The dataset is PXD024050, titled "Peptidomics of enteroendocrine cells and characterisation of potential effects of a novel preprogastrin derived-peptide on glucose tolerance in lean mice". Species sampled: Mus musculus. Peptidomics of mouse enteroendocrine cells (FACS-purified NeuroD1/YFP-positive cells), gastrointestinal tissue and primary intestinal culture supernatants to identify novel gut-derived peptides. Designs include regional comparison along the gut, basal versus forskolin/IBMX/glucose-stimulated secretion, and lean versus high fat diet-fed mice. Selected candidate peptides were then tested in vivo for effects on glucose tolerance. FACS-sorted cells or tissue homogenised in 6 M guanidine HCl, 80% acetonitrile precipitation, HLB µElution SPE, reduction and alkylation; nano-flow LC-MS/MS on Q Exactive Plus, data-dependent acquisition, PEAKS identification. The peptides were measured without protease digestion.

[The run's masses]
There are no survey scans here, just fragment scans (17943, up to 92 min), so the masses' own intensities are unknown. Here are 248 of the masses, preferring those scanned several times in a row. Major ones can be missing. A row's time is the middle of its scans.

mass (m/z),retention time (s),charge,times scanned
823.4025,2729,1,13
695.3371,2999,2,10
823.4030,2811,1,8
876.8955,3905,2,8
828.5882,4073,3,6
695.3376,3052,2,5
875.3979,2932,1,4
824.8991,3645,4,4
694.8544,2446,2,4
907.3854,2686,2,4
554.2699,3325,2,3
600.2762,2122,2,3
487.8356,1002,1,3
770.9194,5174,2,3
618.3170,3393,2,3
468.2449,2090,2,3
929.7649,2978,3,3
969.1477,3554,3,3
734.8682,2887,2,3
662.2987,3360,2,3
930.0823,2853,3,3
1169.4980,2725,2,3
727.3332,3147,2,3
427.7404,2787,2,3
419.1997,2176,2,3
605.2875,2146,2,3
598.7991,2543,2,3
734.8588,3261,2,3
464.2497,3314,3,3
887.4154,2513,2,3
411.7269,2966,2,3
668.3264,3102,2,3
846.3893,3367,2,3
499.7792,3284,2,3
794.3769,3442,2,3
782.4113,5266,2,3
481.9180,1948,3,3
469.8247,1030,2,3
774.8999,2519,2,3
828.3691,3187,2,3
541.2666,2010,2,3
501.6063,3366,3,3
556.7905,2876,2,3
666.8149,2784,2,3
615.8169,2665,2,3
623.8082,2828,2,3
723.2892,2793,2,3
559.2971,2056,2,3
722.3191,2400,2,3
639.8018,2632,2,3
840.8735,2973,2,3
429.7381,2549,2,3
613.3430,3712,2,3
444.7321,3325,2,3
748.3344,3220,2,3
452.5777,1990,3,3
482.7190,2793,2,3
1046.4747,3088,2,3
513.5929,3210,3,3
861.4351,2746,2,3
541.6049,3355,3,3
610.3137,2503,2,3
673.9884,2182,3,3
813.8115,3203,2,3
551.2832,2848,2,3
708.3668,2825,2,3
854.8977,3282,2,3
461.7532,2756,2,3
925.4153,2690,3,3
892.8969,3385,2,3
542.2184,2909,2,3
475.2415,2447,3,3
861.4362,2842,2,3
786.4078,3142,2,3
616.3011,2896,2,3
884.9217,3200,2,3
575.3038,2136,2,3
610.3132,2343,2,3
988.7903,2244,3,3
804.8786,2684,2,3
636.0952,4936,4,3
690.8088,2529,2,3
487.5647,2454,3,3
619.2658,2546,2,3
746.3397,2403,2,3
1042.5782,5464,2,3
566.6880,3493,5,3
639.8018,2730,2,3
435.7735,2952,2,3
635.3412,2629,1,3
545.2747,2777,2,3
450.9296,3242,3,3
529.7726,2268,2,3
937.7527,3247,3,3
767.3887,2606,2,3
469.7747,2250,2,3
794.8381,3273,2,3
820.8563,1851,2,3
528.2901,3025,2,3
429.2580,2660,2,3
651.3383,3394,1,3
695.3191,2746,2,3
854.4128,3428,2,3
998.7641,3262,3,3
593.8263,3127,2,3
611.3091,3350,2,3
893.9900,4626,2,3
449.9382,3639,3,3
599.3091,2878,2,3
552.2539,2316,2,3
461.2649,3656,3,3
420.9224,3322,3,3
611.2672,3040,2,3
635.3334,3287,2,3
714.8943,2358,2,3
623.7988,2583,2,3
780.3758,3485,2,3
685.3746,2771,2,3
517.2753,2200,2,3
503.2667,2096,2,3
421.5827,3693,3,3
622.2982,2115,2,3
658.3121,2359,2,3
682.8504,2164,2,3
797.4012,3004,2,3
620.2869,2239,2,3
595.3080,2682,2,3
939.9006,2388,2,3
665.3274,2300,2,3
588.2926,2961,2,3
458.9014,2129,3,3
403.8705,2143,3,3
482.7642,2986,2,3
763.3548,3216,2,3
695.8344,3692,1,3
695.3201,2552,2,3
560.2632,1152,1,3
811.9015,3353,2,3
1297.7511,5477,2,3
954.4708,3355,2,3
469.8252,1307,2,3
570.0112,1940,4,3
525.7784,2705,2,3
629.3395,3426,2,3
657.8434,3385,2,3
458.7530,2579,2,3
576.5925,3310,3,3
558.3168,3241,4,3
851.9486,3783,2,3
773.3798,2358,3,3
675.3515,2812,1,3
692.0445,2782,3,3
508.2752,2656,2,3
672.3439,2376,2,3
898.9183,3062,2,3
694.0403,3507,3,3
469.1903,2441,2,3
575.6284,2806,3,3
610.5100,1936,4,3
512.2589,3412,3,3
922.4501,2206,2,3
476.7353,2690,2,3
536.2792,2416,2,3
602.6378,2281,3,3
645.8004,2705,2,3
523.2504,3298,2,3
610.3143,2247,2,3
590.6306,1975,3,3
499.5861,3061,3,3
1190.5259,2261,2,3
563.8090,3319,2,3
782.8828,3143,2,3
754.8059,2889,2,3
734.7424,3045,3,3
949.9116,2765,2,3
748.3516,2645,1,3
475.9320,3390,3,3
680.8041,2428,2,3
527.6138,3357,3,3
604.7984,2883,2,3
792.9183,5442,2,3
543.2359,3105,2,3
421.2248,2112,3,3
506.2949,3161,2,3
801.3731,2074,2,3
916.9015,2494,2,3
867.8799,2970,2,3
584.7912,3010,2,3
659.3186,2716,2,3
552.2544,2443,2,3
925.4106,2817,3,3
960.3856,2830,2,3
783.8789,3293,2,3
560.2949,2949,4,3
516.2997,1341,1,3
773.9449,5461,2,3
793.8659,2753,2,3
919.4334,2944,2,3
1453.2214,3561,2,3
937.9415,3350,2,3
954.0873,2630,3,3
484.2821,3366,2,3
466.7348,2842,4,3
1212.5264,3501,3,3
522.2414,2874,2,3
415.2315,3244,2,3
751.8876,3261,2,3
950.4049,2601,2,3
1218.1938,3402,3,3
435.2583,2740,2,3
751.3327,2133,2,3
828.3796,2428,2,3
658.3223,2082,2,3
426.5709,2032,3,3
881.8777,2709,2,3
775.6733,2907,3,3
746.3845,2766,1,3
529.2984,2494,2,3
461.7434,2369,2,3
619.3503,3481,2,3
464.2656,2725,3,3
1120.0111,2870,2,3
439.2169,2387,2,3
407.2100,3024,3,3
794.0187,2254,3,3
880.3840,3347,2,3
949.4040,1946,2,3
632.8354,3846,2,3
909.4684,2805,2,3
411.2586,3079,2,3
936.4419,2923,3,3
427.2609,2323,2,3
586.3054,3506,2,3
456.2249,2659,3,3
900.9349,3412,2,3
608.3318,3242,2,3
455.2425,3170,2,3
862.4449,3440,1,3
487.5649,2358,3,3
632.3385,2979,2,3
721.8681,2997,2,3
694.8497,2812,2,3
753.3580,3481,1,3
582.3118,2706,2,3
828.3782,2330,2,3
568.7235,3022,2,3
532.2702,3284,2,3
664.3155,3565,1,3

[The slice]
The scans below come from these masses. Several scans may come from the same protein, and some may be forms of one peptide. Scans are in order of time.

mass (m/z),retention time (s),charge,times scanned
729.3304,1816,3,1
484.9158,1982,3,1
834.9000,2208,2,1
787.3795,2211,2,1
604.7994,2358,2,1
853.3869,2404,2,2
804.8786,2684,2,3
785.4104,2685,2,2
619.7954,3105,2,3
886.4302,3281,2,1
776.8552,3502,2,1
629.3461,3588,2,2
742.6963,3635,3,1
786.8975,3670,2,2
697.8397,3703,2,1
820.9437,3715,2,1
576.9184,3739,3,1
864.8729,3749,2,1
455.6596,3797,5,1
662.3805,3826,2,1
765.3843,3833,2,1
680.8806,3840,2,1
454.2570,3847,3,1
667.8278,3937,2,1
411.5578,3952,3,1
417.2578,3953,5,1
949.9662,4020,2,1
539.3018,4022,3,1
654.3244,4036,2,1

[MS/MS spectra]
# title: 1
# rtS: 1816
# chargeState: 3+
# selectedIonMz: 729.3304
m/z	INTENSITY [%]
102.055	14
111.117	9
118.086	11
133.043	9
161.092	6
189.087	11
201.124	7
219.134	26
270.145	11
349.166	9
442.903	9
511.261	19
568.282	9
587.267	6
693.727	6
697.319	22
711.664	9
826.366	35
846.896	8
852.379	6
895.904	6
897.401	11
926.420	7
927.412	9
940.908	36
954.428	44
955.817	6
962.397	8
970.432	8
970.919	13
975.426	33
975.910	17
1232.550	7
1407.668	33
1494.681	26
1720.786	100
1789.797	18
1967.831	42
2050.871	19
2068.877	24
Putative peptide: RGPAEGEEAGPAERSPEC(+57.02)STV
Confidence: almost certain, 99%
Matched peaks: [(102.055, "immonium E"), (118.086, "y1"), (133.043, "immonium C(cam)"), (161.092, "int. ST-CO"), (189.087, "int. ST"), (201.124, "y2-H2O"), (219.134, "y2"), (349.166, "b7(2+)"), (511.261, "b5"), (568.282, "b6"), (697.319, "b7"), (826.366, "b8"), (852.379, "b17-NH3(2+)"), (897.401, "b9"), (940.908, "b18(2+)"), (954.428, "b10"), (975.426, "b19-H2O(2+)"), (975.910, "b19-NH3(2+)"), (1232.550, "y11"), (1407.668, "b14"), (1494.681, "b15"), (1720.786, "b17"), (1967.831, "b19"), (2050.871, "b20-H2O"), (2068.877, "b20")]

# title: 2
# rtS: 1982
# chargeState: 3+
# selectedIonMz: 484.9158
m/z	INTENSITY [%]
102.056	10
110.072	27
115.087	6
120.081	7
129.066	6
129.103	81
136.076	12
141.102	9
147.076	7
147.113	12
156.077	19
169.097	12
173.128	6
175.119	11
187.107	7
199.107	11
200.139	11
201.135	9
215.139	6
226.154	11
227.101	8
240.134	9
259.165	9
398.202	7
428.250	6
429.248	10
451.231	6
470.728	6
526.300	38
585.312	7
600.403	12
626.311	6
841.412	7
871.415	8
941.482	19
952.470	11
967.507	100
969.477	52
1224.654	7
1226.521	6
Putative peptide: KVEAPEDSAPPGQK
Confidence: highly likely, 90%
Matched peaks: [(102.056, "immonium E"), (129.103, "y1-H2O"), (147.113, "y1"), (428.250, "b4"), (429.248, "y4"), (526.300, "y5")]

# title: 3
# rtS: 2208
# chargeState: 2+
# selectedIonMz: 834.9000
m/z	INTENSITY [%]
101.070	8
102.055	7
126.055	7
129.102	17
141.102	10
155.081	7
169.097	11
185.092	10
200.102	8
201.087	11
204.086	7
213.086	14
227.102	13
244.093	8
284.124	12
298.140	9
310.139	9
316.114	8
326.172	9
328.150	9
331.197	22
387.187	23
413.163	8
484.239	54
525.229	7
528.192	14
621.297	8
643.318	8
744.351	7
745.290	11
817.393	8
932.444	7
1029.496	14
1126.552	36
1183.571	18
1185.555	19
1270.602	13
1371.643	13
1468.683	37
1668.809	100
Putative peptide: APETSGPPPVDHPPPSS
Confidence: almost certain, 99%
Matched peaks: [(102.055, "immonium E"), (141.102, "a2"), (155.081, "int. GP"), (169.097, "b2"), (185.092, "int. PS"), (227.102, "int. PE"), (298.140, "b3"), (310.139, "int. PET-H2O"), (328.150, "int. PET"), (387.187, "y4"), (484.239, "y5"), (525.229, "b6-H2O"), (621.297, "y6"), (643.318, "int. PPPVDH"), (932.444, "y9"), (1029.496, "y10"), (1126.552, "y11"), (1183.571, "y12"), (1185.555, "b12"), (1270.602, "y13"), (1371.643, "y14")]

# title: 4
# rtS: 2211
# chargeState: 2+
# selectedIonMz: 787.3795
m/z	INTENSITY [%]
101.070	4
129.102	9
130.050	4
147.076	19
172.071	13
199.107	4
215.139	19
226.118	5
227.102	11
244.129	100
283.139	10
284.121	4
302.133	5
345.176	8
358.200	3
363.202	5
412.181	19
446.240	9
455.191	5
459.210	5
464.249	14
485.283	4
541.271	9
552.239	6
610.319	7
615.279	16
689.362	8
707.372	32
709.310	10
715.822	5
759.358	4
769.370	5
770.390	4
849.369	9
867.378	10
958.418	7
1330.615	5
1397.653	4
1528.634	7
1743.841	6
Putative peptide: SAPGQEPEAPPPATPQ
Confidence: highly likely, 90%
Matched peaks: [(101.070, "immonium Q"), (130.050, "y1-NH3"), (147.076, "y1"), (199.107, "int. TP"), (226.118, "y2-H2O"), (227.102, "y2-NH3"), (244.129, "y2"), (283.139, "int. PGQ"), (345.176, "y3"), (363.202, "int. APPP"), (412.181, "int. PGQE"), (464.249, "int. PPPAT"), (552.239, "b6-H2O"), (610.319, "y6"), (689.362, "y7-H2O"), (707.372, "y7"), (849.369, "b9-H2O"), (867.378, "b9"), (1330.615, "b14"), (1397.653, "y14-H2O")]

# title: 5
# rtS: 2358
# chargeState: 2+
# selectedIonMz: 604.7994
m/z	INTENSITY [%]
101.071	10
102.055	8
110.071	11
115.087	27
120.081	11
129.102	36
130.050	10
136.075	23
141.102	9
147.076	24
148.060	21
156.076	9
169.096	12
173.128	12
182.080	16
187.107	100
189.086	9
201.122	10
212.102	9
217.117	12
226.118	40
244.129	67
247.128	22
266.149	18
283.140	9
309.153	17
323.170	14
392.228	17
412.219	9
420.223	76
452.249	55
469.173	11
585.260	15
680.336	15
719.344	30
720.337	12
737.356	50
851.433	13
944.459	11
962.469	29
Putative peptide: TPNVGGPGGPQVE
Confidence: highly likely, 90%
Matched peaks: [(101.071, "immonium Q"), (102.055, "immonium E"), (130.050, "y1-H2O"), (148.060, "y1"), (212.102, "int. GGP"), (247.128, "y2"), (283.140, "int. GPQ"), (309.153, "int. PGGP"), (412.219, "b4"), (680.336, "b8"), (719.344, "b9-H2O"), (720.337, "b9-NH3"), (737.356, "b9"), (944.459, "b11-H2O"), (962.469, "b11")]

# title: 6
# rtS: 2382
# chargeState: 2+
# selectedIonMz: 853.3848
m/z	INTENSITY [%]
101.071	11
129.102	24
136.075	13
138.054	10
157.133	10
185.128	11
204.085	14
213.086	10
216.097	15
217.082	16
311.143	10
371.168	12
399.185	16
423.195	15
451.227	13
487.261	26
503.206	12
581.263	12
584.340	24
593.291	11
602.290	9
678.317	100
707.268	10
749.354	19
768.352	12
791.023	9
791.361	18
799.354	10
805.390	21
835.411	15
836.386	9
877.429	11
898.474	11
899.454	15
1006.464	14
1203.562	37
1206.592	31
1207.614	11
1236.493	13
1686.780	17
Putative peptide: SESQAPEDIAPPGSSPH
Confidence: highly likely, 90%
Matched peaks: [(101.071, "immonium Q"), (217.082, "b2"), (503.206, "b5"), (581.263, "y6"), (602.290, "y12(2+)"), (678.317, "y7"), (749.354, "y8"), (1203.562, "y12")]

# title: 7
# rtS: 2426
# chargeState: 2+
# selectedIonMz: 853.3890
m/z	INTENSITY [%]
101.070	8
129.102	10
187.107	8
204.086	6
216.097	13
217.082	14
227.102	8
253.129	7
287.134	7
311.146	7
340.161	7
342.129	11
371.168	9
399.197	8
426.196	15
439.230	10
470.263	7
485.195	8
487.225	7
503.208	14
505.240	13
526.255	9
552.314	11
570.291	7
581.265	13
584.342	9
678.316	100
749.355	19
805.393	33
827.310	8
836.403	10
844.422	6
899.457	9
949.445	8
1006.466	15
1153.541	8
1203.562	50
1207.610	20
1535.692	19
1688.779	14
Same precursor as scan 6. The peaks in common include scan 6's b2, b5, y6, y7, y8 and y12.
Putative peptide: SESQAPEDIAPPGSSPH
Confidence: highly likely, 90%
Matched peaks: [(101.070, "immonium Q"), (216.097, "int. SQ"), (217.082, "b2"), (227.102, "int. PE"), (253.129, "y2"), (287.134, "int. SQA"), (340.161, "y3"), (342.129, "int. PED"), (426.196, "int. QAPE"), (485.195, "b5-H2O"), (503.208, "b5"), (581.265, "y6"), (678.316, "y7"), (749.355, "y8"), (827.310, "b8-NH3"), (844.422, "y9-H2O"), (1203.562, "y12")]

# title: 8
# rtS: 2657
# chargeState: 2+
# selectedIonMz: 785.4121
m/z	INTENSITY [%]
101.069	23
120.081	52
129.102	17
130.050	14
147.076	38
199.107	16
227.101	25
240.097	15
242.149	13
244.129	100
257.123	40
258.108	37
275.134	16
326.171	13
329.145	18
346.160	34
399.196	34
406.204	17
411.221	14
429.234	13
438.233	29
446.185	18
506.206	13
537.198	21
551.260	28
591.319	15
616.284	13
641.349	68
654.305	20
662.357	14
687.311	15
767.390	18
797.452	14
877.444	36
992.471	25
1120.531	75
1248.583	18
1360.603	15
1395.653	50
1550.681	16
Putative peptide: AQELQKVQELQQQ
Confidence: highly likely, 90%
Matched peaks: [(130.050, "y1-NH3"), (147.076, "y1"), (257.123, "y2-H2O"), (258.108, "y2-NH3"), (275.134, "y2"), (329.145, "b3"), (797.452, "b7")]

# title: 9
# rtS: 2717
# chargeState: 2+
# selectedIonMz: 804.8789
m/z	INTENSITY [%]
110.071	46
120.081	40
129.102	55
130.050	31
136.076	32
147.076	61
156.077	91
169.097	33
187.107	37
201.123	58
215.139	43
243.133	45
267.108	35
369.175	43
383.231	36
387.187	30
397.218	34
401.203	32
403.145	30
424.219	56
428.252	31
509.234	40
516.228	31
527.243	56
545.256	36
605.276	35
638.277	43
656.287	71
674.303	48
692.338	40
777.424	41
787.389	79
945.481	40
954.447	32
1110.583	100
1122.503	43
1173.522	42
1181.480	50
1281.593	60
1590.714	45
Putative peptide: VGNGPTEEDAEIIQH
Confidence: highly likely, 90%
Matched peaks: [(110.071, "immonium H"), (129.102, "a2"), (156.077, "y1"), (267.108, "y2-NH3"), (397.218, "y3"), (509.234, "b6-NH3"), (638.277, "b7-NH3"), (954.447, "y8"), (1281.593, "y11")]

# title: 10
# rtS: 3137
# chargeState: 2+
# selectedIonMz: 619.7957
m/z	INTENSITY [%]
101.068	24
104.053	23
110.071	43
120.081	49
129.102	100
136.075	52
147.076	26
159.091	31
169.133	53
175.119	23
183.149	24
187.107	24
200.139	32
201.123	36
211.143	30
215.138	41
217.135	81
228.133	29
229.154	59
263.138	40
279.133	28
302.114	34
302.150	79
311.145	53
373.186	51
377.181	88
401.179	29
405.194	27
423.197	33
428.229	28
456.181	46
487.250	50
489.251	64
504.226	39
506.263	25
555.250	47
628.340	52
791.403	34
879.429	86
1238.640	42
Putative peptide: IMDPNIVGNEH
Confidence: highly likely, 90%
Matched peaks: [(104.053, "immonium M"), (110.071, "immonium H"), (217.135, "a2"), (456.181, "y4"), (555.250, "y5"), (879.429, "y8")]

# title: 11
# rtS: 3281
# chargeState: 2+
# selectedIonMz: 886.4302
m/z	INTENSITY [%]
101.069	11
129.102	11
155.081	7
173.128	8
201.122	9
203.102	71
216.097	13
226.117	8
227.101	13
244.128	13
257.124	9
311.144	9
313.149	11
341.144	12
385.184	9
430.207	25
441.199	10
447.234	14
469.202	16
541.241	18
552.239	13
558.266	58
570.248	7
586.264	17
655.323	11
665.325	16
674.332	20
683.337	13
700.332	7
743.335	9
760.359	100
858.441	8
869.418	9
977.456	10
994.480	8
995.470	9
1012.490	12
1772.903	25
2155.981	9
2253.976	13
Putative peptide: TVEPENQTIPGFQQPS
Confidence: about even, 60%
Also possible: none of these (about even, 40%)
Matched peaks: [(173.128, "a2"), (201.122, "b2"), (203.102, "y2"), (313.149, "y3-H2O"), (341.144, "int. PEN"), (430.207, "int. PGFQ"), (469.202, "int. PENQ"), (558.266, "int. PGFQQ"), (570.248, "int. PENQT"), (655.323, "int. PGFQQP"), (683.337, "int. PENQTI"), (743.335, "y7-NH3"), (760.359, "y7"), (994.480, "b9-H2O"), (995.470, "b9-NH3"), (1012.490, "b9")]

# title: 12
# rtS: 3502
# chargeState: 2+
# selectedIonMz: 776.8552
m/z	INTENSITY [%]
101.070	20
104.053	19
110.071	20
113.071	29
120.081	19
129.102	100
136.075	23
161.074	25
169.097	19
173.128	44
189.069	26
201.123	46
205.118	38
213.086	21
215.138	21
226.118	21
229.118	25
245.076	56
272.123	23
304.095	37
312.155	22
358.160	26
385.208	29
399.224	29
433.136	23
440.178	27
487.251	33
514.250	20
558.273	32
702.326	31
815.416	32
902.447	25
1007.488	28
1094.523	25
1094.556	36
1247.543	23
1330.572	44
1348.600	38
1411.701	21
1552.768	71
Putative peptide: GMDELSEEDKLTVS
Confidence: highly likely, 90%
Matched peaks: [(104.053, "immonium M"), (161.074, "a2"), (189.069, "b2"), (205.118, "y2"), (304.095, "b3"), (358.160, "int. DEL"), (433.136, "b4"), (902.447, "y8-H2O"), (1007.488, "y9"), (1247.543, "b11"), (1330.572, "b12-H2O"), (1348.600, "b12")]

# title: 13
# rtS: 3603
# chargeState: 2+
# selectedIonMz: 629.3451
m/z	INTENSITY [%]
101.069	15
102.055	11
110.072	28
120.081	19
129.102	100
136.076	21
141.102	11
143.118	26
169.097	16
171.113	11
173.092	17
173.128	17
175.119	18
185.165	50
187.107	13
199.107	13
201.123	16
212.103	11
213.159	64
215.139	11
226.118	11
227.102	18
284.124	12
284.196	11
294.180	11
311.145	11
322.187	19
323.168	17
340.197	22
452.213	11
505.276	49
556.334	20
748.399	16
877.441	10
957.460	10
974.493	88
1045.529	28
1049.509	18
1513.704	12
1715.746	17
Putative peptide: VLAPEGSVPNKF
Confidence: almost certain, 99%
Matched peaks: [(102.055, "immonium E"), (120.081, "immonium F"), (185.165, "a2"), (213.159, "b2"), (284.124, "int. PEG"), (284.196, "b3"), (294.180, "y2"), (340.197, "int. PNK"), (505.276, "y4"), (748.399, "y7"), (877.441, "y8"), (957.460, "y9-NH3"), (974.493, "y9"), (1045.529, "y10")]

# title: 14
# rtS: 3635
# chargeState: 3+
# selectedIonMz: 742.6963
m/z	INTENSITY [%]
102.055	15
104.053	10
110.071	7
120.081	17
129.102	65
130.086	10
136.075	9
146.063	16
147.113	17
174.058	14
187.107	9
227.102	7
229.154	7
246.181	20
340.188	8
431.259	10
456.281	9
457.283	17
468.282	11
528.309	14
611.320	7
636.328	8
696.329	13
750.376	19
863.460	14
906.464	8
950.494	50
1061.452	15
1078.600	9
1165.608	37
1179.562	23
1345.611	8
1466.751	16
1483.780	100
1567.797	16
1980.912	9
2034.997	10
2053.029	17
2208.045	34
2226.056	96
Putative peptide: (+42.01)-MENNKTSVDSKSINNFEVK
Confidence: almost certain, 99%
Matched peaks: [(102.055, "immonium E"), (104.053, "immonium M"), (120.081, "immonium F"), (129.102, "y1-H2O"), (130.086, "y1-NH3"), (146.063, "a1"), (147.113, "y1"), (174.058, "b1"), (187.107, "int. SV"), (229.154, "y2-NH3"), (246.181, "y2"), (636.328, "y5"), (750.376, "y6"), (863.460, "y7"), (950.494, "y8"), (1061.452, "b9"), (1078.600, "y9"), (1165.608, "y10"), (1345.611, "b12-H2O"), (1466.751, "y13"), (1567.797, "y14"), (1980.912, "b17"), (2034.997, "y18-H2O"), (2053.029, "y18"), (2226.056, "precursor")]

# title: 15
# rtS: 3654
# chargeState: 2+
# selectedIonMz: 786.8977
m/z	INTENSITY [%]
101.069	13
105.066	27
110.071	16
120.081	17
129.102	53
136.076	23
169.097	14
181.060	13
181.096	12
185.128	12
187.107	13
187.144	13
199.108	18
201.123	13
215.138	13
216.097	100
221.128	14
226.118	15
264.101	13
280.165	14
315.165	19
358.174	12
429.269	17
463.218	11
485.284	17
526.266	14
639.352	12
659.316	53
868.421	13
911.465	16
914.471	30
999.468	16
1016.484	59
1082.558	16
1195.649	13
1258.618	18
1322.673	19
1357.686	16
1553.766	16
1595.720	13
Putative peptide: SQVNKPPYPALGGNM
Confidence: almost certain, 99%
Matched peaks: [(136.076, "immonium Y"), (169.097, "int. PA"), (185.128, "int. AL"), (216.097, "b2"), (264.101, "y2"), (315.165, "b3"), (358.174, "int. PPY"), (526.266, "int. PPYPA"), (639.352, "int. PPYPAL"), (659.316, "y7"), (914.471, "b8"), (1016.484, "y10"), (1082.558, "b10"), (1195.649, "b11"), (1258.618, "y12"), (1357.686, "y13")]

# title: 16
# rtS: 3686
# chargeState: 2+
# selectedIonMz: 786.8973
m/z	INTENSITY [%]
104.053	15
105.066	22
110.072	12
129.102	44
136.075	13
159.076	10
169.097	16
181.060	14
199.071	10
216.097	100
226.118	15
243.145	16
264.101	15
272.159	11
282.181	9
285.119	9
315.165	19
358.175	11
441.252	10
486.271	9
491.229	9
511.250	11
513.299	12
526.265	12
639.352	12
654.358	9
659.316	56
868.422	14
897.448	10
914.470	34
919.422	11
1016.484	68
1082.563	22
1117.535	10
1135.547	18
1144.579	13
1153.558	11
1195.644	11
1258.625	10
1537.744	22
The same precursor as scan 15. Recurring here: that scan's b3, b8, b10, b11, y2, y7, y10 and y12.
Putative peptide: SQVNKPPYPALGGNM
Confidence: almost certain, 99%
Matched peaks: [(104.053, "immonium M"), (136.075, "immonium Y"), (169.097, "int. PA"), (199.071, "b2-NH3"), (216.097, "b2"), (243.145, "int. NK"), (264.101, "y2"), (282.181, "int. PAL"), (315.165, "b3"), (358.175, "int. PPY"), (486.271, "int. KPPY"), (491.229, "y5"), (526.265, "int. PPYPA"), (639.352, "int. PPYPAL"), (654.358, "b6"), (659.316, "y7"), (897.448, "b8-NH3"), (914.470, "b8"), (1016.484, "y10"), (1082.563, "b10"), (1144.579, "y11"), (1195.644, "b11"), (1258.625, "y12")]

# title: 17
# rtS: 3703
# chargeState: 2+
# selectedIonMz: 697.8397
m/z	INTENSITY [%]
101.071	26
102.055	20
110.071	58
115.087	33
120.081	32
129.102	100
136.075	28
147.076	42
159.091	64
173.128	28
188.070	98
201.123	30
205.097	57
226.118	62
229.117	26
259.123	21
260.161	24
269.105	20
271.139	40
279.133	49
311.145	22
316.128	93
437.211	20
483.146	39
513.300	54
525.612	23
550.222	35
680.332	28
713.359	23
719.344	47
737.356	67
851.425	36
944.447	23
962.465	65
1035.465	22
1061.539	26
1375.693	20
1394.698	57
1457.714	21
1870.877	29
Relative to scan 5, the neutral mass is about 186.08 Da heavier. Shared peaks include that scan's b8, b9 and b11.
Putative peptide: TPNVGGPGGPQVEW
Confidence: highly likely, 90%
Matched peaks: [(101.071, "immonium Q"), (102.055, "immonium E"), (159.091, "immonium W"), (205.097, "y1"), (271.139, "int. NVG"), (316.128, "y2-H2O"), (437.211, "int. PGGPQ"), (680.332, "b8"), (719.344, "b9-H2O"), (737.356, "b9"), (944.447, "b11-H2O"), (962.465, "b11"), (1061.539, "b12")]

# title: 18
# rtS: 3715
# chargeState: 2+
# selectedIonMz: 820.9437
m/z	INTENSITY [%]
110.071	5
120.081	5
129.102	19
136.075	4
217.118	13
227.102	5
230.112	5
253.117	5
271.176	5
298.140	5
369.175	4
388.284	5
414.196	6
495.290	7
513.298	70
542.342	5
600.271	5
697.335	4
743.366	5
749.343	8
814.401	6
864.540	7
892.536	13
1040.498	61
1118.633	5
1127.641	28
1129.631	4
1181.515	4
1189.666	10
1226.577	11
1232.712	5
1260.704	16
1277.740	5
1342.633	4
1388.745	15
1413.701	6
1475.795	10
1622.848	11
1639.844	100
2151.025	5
Putative peptide: KVASRPGPVPEAAQSF
Confidence: almost certain, 99%
Matched peaks: [(120.081, "immonium F"), (253.117, "y2"), (298.140, "int. PEA"), (369.175, "int. PEAA"), (495.290, "b10(2+)"), (542.342, "b5"), (749.343, "y7"), (864.540, "a9"), (892.536, "b9"), (1118.633, "b11"), (1189.666, "b12"), (1232.712, "a13"), (1260.704, "b13"), (1388.745, "b14"), (1413.701, "y14"), (1475.795, "b15")]

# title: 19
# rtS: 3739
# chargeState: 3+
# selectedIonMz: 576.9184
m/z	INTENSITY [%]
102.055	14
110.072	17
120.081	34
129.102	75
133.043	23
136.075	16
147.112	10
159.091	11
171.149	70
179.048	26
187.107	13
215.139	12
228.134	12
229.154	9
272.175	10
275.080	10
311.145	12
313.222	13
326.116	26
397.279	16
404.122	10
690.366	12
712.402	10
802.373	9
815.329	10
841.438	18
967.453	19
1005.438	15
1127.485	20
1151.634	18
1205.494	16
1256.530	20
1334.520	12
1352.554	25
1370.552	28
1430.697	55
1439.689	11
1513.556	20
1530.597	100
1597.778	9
Putative peptide: VVC(+57.02)NEC(+57.02)GNRWKFC(+57.02)
Confidence: almost certain, 99%
Matched peaks: [(102.055, "immonium E"), (120.081, "immonium F"), (133.043, "immonium C(cam)"), (159.091, "immonium W"), (171.149, "a2"), (179.048, "y1"), (275.080, "int. C(+57.02)N"), (326.116, "y2"), (404.122, "int. C(+57.02)NE"), (815.329, "y12(2+)"), (967.453, "y7"), (1127.485, "y8"), (1256.530, "y9"), (1352.554, "y10-H2O"), (1370.552, "y10"), (1513.556, "y11-NH3"), (1530.597, "y11")]

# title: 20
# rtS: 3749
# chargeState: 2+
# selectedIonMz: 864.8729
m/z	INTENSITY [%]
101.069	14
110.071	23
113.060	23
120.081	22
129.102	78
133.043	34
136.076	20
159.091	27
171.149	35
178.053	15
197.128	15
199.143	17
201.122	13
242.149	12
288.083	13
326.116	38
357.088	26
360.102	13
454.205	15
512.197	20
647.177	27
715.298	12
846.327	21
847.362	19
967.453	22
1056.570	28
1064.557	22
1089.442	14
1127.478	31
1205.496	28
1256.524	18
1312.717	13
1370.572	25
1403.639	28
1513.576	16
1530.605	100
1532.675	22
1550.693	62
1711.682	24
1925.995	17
The same neutral mass as scan 19, at another charge and at about the same time. Recurring here: that scan's y2, y7, y8, y9, y10 and y11.
Putative peptide: VVC(+57.02)NEC(+57.02)GNRWKFC(+57.02)
Confidence: almost certain, 99%
Matched peaks: [(120.081, "immonium F"), (133.043, "immonium C(cam)"), (159.091, "immonium W"), (171.149, "a2"), (199.143, "b2"), (326.116, "y2"), (454.205, "y3"), (967.453, "y7"), (1089.442, "b9"), (1127.478, "y8"), (1256.524, "y9"), (1370.572, "y10"), (1403.639, "b11"), (1513.576, "y11-NH3"), (1530.605, "y11"), (1532.675, "b12-H2O"), (1550.693, "b12")]

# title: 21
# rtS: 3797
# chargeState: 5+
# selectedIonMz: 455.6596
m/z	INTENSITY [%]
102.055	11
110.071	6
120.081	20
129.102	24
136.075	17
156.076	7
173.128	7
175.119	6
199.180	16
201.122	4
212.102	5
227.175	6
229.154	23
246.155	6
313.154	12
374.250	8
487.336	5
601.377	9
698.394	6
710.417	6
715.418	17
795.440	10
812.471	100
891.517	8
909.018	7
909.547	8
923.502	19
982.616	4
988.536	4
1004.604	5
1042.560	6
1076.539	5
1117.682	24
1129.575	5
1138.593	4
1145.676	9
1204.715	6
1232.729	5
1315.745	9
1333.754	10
Putative peptide: LIKRNKQTYSTEPNNLKAR
Confidence: almost certain, 99%
Matched peaks: [(102.055, "immonium E"), (136.075, "immonium Y"), (175.119, "y1"), (199.180, "a2"), (212.102, "int. PN"), (227.175, "b2"), (246.155, "y2"), (374.250, "y3"), (487.336, "y4"), (601.377, "y5"), (698.394, "y6-NH3"), (715.418, "y6"), (795.440, "y7-NH3"), (812.471, "y7"), (923.502, "y8-H2O"), (982.616, "b8"), (1042.560, "y9"), (1117.682, "a9"), (1145.676, "b9"), (1315.745, "b11-H2O"), (1333.754, "b11")]

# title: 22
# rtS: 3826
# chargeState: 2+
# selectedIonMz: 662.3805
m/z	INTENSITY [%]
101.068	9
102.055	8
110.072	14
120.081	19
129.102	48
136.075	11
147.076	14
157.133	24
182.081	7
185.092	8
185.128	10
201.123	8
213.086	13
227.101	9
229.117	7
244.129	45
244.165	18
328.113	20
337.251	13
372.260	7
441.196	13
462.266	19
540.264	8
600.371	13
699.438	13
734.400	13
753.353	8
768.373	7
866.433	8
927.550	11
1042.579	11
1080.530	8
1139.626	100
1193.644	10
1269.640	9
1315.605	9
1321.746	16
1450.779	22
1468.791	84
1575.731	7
Putative peptide: ALPDDLVEVKPK
Confidence: almost certain, 99%
Matched peaks: [(102.055, "immonium E"), (129.102, "y1-H2O"), (157.133, "a2"), (185.128, "b2"), (244.165, "y2"), (328.113, "int. PDD"), (372.260, "y3"), (441.196, "int. LPDD"), (540.264, "int. PDDLV"), (600.371, "y5"), (699.438, "y6"), (927.550, "y8"), (1042.579, "y9"), (1139.626, "y10")]

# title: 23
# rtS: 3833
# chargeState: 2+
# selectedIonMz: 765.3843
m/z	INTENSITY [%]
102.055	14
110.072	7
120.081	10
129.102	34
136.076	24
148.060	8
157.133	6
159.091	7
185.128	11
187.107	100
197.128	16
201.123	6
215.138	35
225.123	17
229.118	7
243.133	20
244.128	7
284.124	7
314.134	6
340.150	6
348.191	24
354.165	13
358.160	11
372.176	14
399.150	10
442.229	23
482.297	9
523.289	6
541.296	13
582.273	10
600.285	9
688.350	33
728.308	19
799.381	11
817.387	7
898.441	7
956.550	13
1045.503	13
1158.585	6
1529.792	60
Putative peptide: EIEIDIEPTDKVE
Confidence: almost certain, 99%
Matched peaks: [(102.055, "a1"), (148.060, "y1"), (215.138, "a2"), (225.123, "b2-H2O"), (229.118, "y2-H2O"), (243.133, "b2"), (314.134, "int. PTD"), (340.150, "int. EID-H2O"), (354.165, "b3-H2O"), (358.160, "int. EID"), (372.176, "b3"), (442.229, "int. PTDK"), (541.296, "int. PTDKV"), (582.273, "b5-H2O"), (600.285, "b5"), (688.350, "y6"), (799.381, "y7-H2O"), (817.387, "y7"), (1045.503, "y9"), (1158.585, "y10")]

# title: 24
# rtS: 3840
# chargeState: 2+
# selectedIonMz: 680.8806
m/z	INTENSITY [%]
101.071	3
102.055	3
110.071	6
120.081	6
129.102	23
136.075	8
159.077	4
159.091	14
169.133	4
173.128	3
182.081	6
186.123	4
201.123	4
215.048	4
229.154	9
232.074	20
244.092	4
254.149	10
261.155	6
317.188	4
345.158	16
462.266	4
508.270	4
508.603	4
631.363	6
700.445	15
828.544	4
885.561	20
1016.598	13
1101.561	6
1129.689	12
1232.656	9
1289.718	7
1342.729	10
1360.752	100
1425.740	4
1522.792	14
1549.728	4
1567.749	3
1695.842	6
Putative peptide: AC(+57.02)LMGKGLNRLK
Confidence: almost certain, 99%
Matched peaks: [(129.102, "y1-H2O"), (232.074, "b2"), (345.158, "b3"), (700.445, "y6"), (828.544, "y7"), (885.561, "y8"), (1016.598, "y9"), (1101.561, "b10"), (1129.689, "y10"), (1289.718, "y11"), (1360.752, "precursor")]

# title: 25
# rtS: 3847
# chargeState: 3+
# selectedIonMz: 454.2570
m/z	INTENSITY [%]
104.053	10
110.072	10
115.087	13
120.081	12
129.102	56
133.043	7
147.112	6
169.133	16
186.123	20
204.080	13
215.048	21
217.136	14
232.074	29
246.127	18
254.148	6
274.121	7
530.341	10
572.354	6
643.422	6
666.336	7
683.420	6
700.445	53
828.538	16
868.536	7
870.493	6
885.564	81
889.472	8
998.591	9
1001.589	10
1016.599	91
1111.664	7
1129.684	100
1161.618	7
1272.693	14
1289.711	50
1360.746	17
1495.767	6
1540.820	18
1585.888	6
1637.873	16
The same neutral mass as scan 24, at another charge and at about the same time. The peaks in common include scan 24's b2, y6, y7, y8, y9, y10 and y11.
Putative peptide: AC(+57.02)LMGKGLNRLK
Confidence: almost certain, 99%
Matched peaks: [(104.053, "immonium M"), (129.102, "y1-H2O"), (133.043, "immonium C(cam)"), (147.112, "y1"), (186.123, "int. GK"), (204.080, "a2"), (232.074, "b2"), (246.127, "int. C(+57.02)L-CO"), (274.121, "int. C(+57.02)L"), (530.341, "y4"), (643.422, "y5"), (683.420, "y6-NH3"), (700.445, "y6"), (828.538, "y7"), (868.536, "y8-NH3"), (885.564, "y8"), (1016.599, "y9"), (1129.684, "y10"), (1272.693, "y11-NH3"), (1289.711, "y11"), (1360.746, "precursor")]

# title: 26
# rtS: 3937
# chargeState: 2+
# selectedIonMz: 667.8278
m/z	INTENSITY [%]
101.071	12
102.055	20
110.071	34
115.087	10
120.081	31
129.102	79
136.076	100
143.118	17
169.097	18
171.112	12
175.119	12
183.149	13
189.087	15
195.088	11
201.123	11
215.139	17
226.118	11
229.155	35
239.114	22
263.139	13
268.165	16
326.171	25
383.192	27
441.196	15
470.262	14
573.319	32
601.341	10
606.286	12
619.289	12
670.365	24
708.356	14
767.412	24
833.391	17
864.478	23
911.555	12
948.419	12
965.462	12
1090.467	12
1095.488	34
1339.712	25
Putative peptide: GIYPAVDPLDSTS
Confidence: highly likely, 90%
Matched peaks: [(136.076, "immonium Y"), (143.118, "a2"), (171.112, "b2"), (189.087, "y2-H2O"), (268.165, "int. PAV"), (326.171, "int. DPL"), (383.192, "int. PAVD"), (441.196, "int. DPLD"), (601.341, "b6"), (619.289, "y6"), (833.391, "y8")]

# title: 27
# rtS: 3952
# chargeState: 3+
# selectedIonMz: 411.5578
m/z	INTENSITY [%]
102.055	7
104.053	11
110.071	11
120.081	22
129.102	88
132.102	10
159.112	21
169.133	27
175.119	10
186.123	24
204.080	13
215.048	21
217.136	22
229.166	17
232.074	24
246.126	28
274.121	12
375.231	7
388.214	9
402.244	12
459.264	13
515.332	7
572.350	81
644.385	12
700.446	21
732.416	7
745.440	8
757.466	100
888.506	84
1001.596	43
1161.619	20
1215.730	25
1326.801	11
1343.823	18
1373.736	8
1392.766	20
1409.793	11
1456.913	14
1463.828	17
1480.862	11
Relative to scan 24, this peptide measures about 128.10 Da lighter. The peaks in common include that scan's b2. Shifted by that mass: that scan's y6 to 572.350 (y5 here), y7 to 700.446 (y6 here), y8 to 757.466 (y7 here), y9 to 888.506 (y8 here), y10 to 1001.596 (y9 here).
Putative peptide: AC(+57.02)LMGKGLNRL
Confidence: almost certain, 99%
Matched peaks: [(104.053, "immonium M"), (132.102, "y1"), (186.123, "int. GK"), (204.080, "a2"), (232.074, "b2"), (246.126, "int. C(+57.02)L-CO"), (274.121, "int. C(+57.02)L"), (402.244, "y3"), (515.332, "y4"), (572.350, "y5"), (700.446, "y6"), (757.466, "y7"), (888.506, "y8"), (1001.596, "y9"), (1161.619, "y10")]

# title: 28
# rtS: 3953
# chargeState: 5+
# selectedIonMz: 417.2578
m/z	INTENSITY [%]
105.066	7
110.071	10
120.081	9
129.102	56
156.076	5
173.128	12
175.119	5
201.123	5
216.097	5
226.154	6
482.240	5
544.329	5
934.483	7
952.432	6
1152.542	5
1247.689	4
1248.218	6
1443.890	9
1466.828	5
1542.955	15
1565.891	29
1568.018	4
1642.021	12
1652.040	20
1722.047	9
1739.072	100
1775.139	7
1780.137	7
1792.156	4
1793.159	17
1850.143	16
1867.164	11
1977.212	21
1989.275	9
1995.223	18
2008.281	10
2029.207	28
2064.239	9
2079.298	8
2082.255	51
Putative peptide: SQKPVVVKRKRTRPTKSS
Confidence: highly likely, 90%
Matched peaks: [(216.097, "b2"), (1443.890, "y12"), (1542.955, "y13"), (1642.021, "y14"), (1722.047, "y15-NH3"), (1739.072, "y15"), (1850.143, "y16-NH3"), (1867.164, "y16"), (1977.212, "b17"), (1995.223, "y17"), (2082.255, "precursor")]

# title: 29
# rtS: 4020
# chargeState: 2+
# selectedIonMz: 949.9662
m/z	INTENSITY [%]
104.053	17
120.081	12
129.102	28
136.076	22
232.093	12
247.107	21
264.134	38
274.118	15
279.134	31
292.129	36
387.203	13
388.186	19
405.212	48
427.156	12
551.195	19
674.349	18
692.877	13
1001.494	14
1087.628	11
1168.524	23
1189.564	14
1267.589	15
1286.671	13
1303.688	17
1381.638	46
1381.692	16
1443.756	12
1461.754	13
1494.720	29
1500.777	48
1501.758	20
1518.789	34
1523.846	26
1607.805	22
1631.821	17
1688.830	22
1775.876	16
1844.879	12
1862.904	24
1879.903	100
Putative peptide: QYLINVRLSSETGGMGSS
Confidence: almost certain, 99%
Matched peaks: [(104.053, "immonium M"), (136.076, "immonium Y"), (232.093, "y3-H2O"), (264.134, "a2"), (274.118, "b2-H2O"), (292.129, "b2"), (387.203, "b3-H2O"), (388.186, "b3-NH3"), (405.212, "b3"), (1087.628, "b9"), (1168.524, "y12"), (1267.589, "y13"), (1286.671, "b11-NH3"), (1303.688, "b11"), (1381.638, "y14"), (1443.756, "b13-H2O"), (1461.754, "b13"), (1494.720, "y15"), (1500.777, "b14-H2O"), (1501.758, "b14-NH3"), (1518.789, "b14"), (1607.805, "y16"), (1631.821, "b15-H2O"), (1688.830, "b16-H2O"), (1775.876, "b17-H2O")]

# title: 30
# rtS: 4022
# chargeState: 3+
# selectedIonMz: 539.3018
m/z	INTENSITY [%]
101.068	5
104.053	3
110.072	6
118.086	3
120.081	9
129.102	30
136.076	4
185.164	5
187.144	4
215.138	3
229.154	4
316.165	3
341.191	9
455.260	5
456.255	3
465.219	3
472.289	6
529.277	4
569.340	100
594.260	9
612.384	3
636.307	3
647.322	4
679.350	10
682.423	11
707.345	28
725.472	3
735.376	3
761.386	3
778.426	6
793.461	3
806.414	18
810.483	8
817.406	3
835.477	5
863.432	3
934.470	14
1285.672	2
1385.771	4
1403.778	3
Putative peptide: AAGHQELVQIPSRPL
Confidence: almost certain, 99%
Matched peaks: [(110.072, "immonium H"), (229.154, "y2"), (341.191, "int. PSR"), (455.260, "y4-NH3"), (465.219, "b5"), (472.289, "y4"), (569.340, "y5"), (594.260, "b6"), (679.350, "a7"), (682.423, "y6"), (707.345, "b7"), (793.461, "y7-NH3"), (806.414, "b8"), (810.483, "y7"), (934.470, "b9")]

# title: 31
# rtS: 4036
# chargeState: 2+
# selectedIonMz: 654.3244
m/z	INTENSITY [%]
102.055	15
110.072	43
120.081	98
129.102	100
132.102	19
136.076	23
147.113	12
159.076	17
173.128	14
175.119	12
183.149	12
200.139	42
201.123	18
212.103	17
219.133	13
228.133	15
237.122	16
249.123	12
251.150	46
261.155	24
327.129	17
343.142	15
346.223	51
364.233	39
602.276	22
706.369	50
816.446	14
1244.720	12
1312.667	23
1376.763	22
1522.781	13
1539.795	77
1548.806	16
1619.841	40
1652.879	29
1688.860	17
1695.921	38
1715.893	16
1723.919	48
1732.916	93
Putative peptide: HLLPMNPNDGSL
Confidence: highly likely, 90%
Matched peaks: [(110.072, "immonium H"), (132.102, "y1"), (201.123, "y2-H2O"), (219.133, "y2"), (251.150, "b2"), (327.129, "int. PND"), (343.142, "int. PMN"), (346.223, "b3-H2O"), (364.233, "b3"), (602.276, "y6"), (706.369, "b6")]

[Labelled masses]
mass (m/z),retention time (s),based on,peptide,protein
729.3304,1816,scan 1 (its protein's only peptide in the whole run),RGPAEGEEAGPAERSPEC(+57.02)STV,Ppp1r12c (rests on one peptide)
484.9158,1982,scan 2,KVEAPEDSAPPGQK,Misp
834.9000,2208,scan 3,APETSGPPPVDHPPPSS,Sra1
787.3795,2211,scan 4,SAPGQEPEAPPPATPQ,Myh14
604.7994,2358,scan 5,TPNVGGPGGPQVE,Myh14
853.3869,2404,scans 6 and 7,SESQAPEDIAPPGSSPH,Eps8l2
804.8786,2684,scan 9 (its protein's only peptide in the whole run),VGNGPTEEDAEIIQH,Atp6v0a1 (rests on one peptide)
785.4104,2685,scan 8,AQELQKVQELQQQ,Myh14
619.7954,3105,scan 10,IMDPNIVGNEH,Atp5f1b
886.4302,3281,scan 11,TVEPENQTIPGFQQPS (uncertain),"Sra1, if the peptide is right"
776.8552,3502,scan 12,GMDELSEEDKLTVS,Atp5f1b
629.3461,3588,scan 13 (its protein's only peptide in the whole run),VLAPEGSVPNKF,G3bp2 (rests on one peptide)
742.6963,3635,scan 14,(+42.01)-MENNKTSVDSKSINNFEVK,Casp3
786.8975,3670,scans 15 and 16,SQVNKPPYPALGGNM,Pls1
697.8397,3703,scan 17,TPNVGGPGGPQVEW,Myh14
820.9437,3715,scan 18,KVASRPGPVPEAAQSF,Myh14
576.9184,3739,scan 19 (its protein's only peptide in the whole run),VVC(+57.02)NEC(+57.02)GNRWKFC(+57.02),Tcea1 (or a close relative) (rests on one peptide)
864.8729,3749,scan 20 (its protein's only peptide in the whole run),VVC(+57.02)NEC(+57.02)GNRWKFC(+57.02),Tcea1 (or a close relative) (rests on one peptide)
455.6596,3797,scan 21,LIKRNKQTYSTEPNNLKAR,Rpl28
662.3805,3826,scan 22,ALPDDLVEVKPK,Pls1
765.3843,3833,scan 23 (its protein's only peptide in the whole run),EIEIDIEPTDKVE,Nedd8 (rests on one peptide)
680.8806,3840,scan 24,AC(+57.02)LMGKGLNRLK,Pls1
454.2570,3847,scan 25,AC(+57.02)LMGKGLNRLK,Pls1
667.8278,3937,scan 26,GIYPAVDPLDSTS,Atp5f1b
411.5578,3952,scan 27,AC(+57.02)LMGKGLNRL,Pls1
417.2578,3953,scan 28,SQKPVVVKRKRTRPTKSS,Rpl28
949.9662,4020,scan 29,QYLINVRLSSETGGMGSS,Pcbp2
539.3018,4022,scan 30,AAGHQELVQIPSRPL,Misp
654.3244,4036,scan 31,HLLPMNPNDGSL,Pls1

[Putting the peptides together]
- Scans 2 and 30: 2 peptides of Mitotic interactor and substrate of PLK1 (Misp, Q9D279). These scans cover residues 285-299 and 587-600 of its 648 residues.
- Scans 4, 5, 8, 17 and 18: 5 peptides of Myosin-14 (Myh14, Q6URW6). These scans cover residues 12-27, 33-46, 879-891 and 1985-2000 of its 2000 residues.
- Scans 10, 12 and 26: 3 peptides of ATP synthase F(1) complex catalytic subunit beta, mitochondrial (Atp5f1b, P56480). These scans cover residues 393-405, 407-417 and 442-455 of its 529 residues.
- Scans 15, 16, 22, 24, 25, 27 and 31: 5 peptides of Plastin-1 (Pls1, Q3V0K9). These scans cover residues 144-155, 442-456, 601-612 and 619-630 of its 630 residues.
- Scans 21 and 28: 2 peptides of Large ribosomal subunit protein eL28 (Rpl28, P41105). These scans cover residues 17-35 and 120-137 of its 137 residues.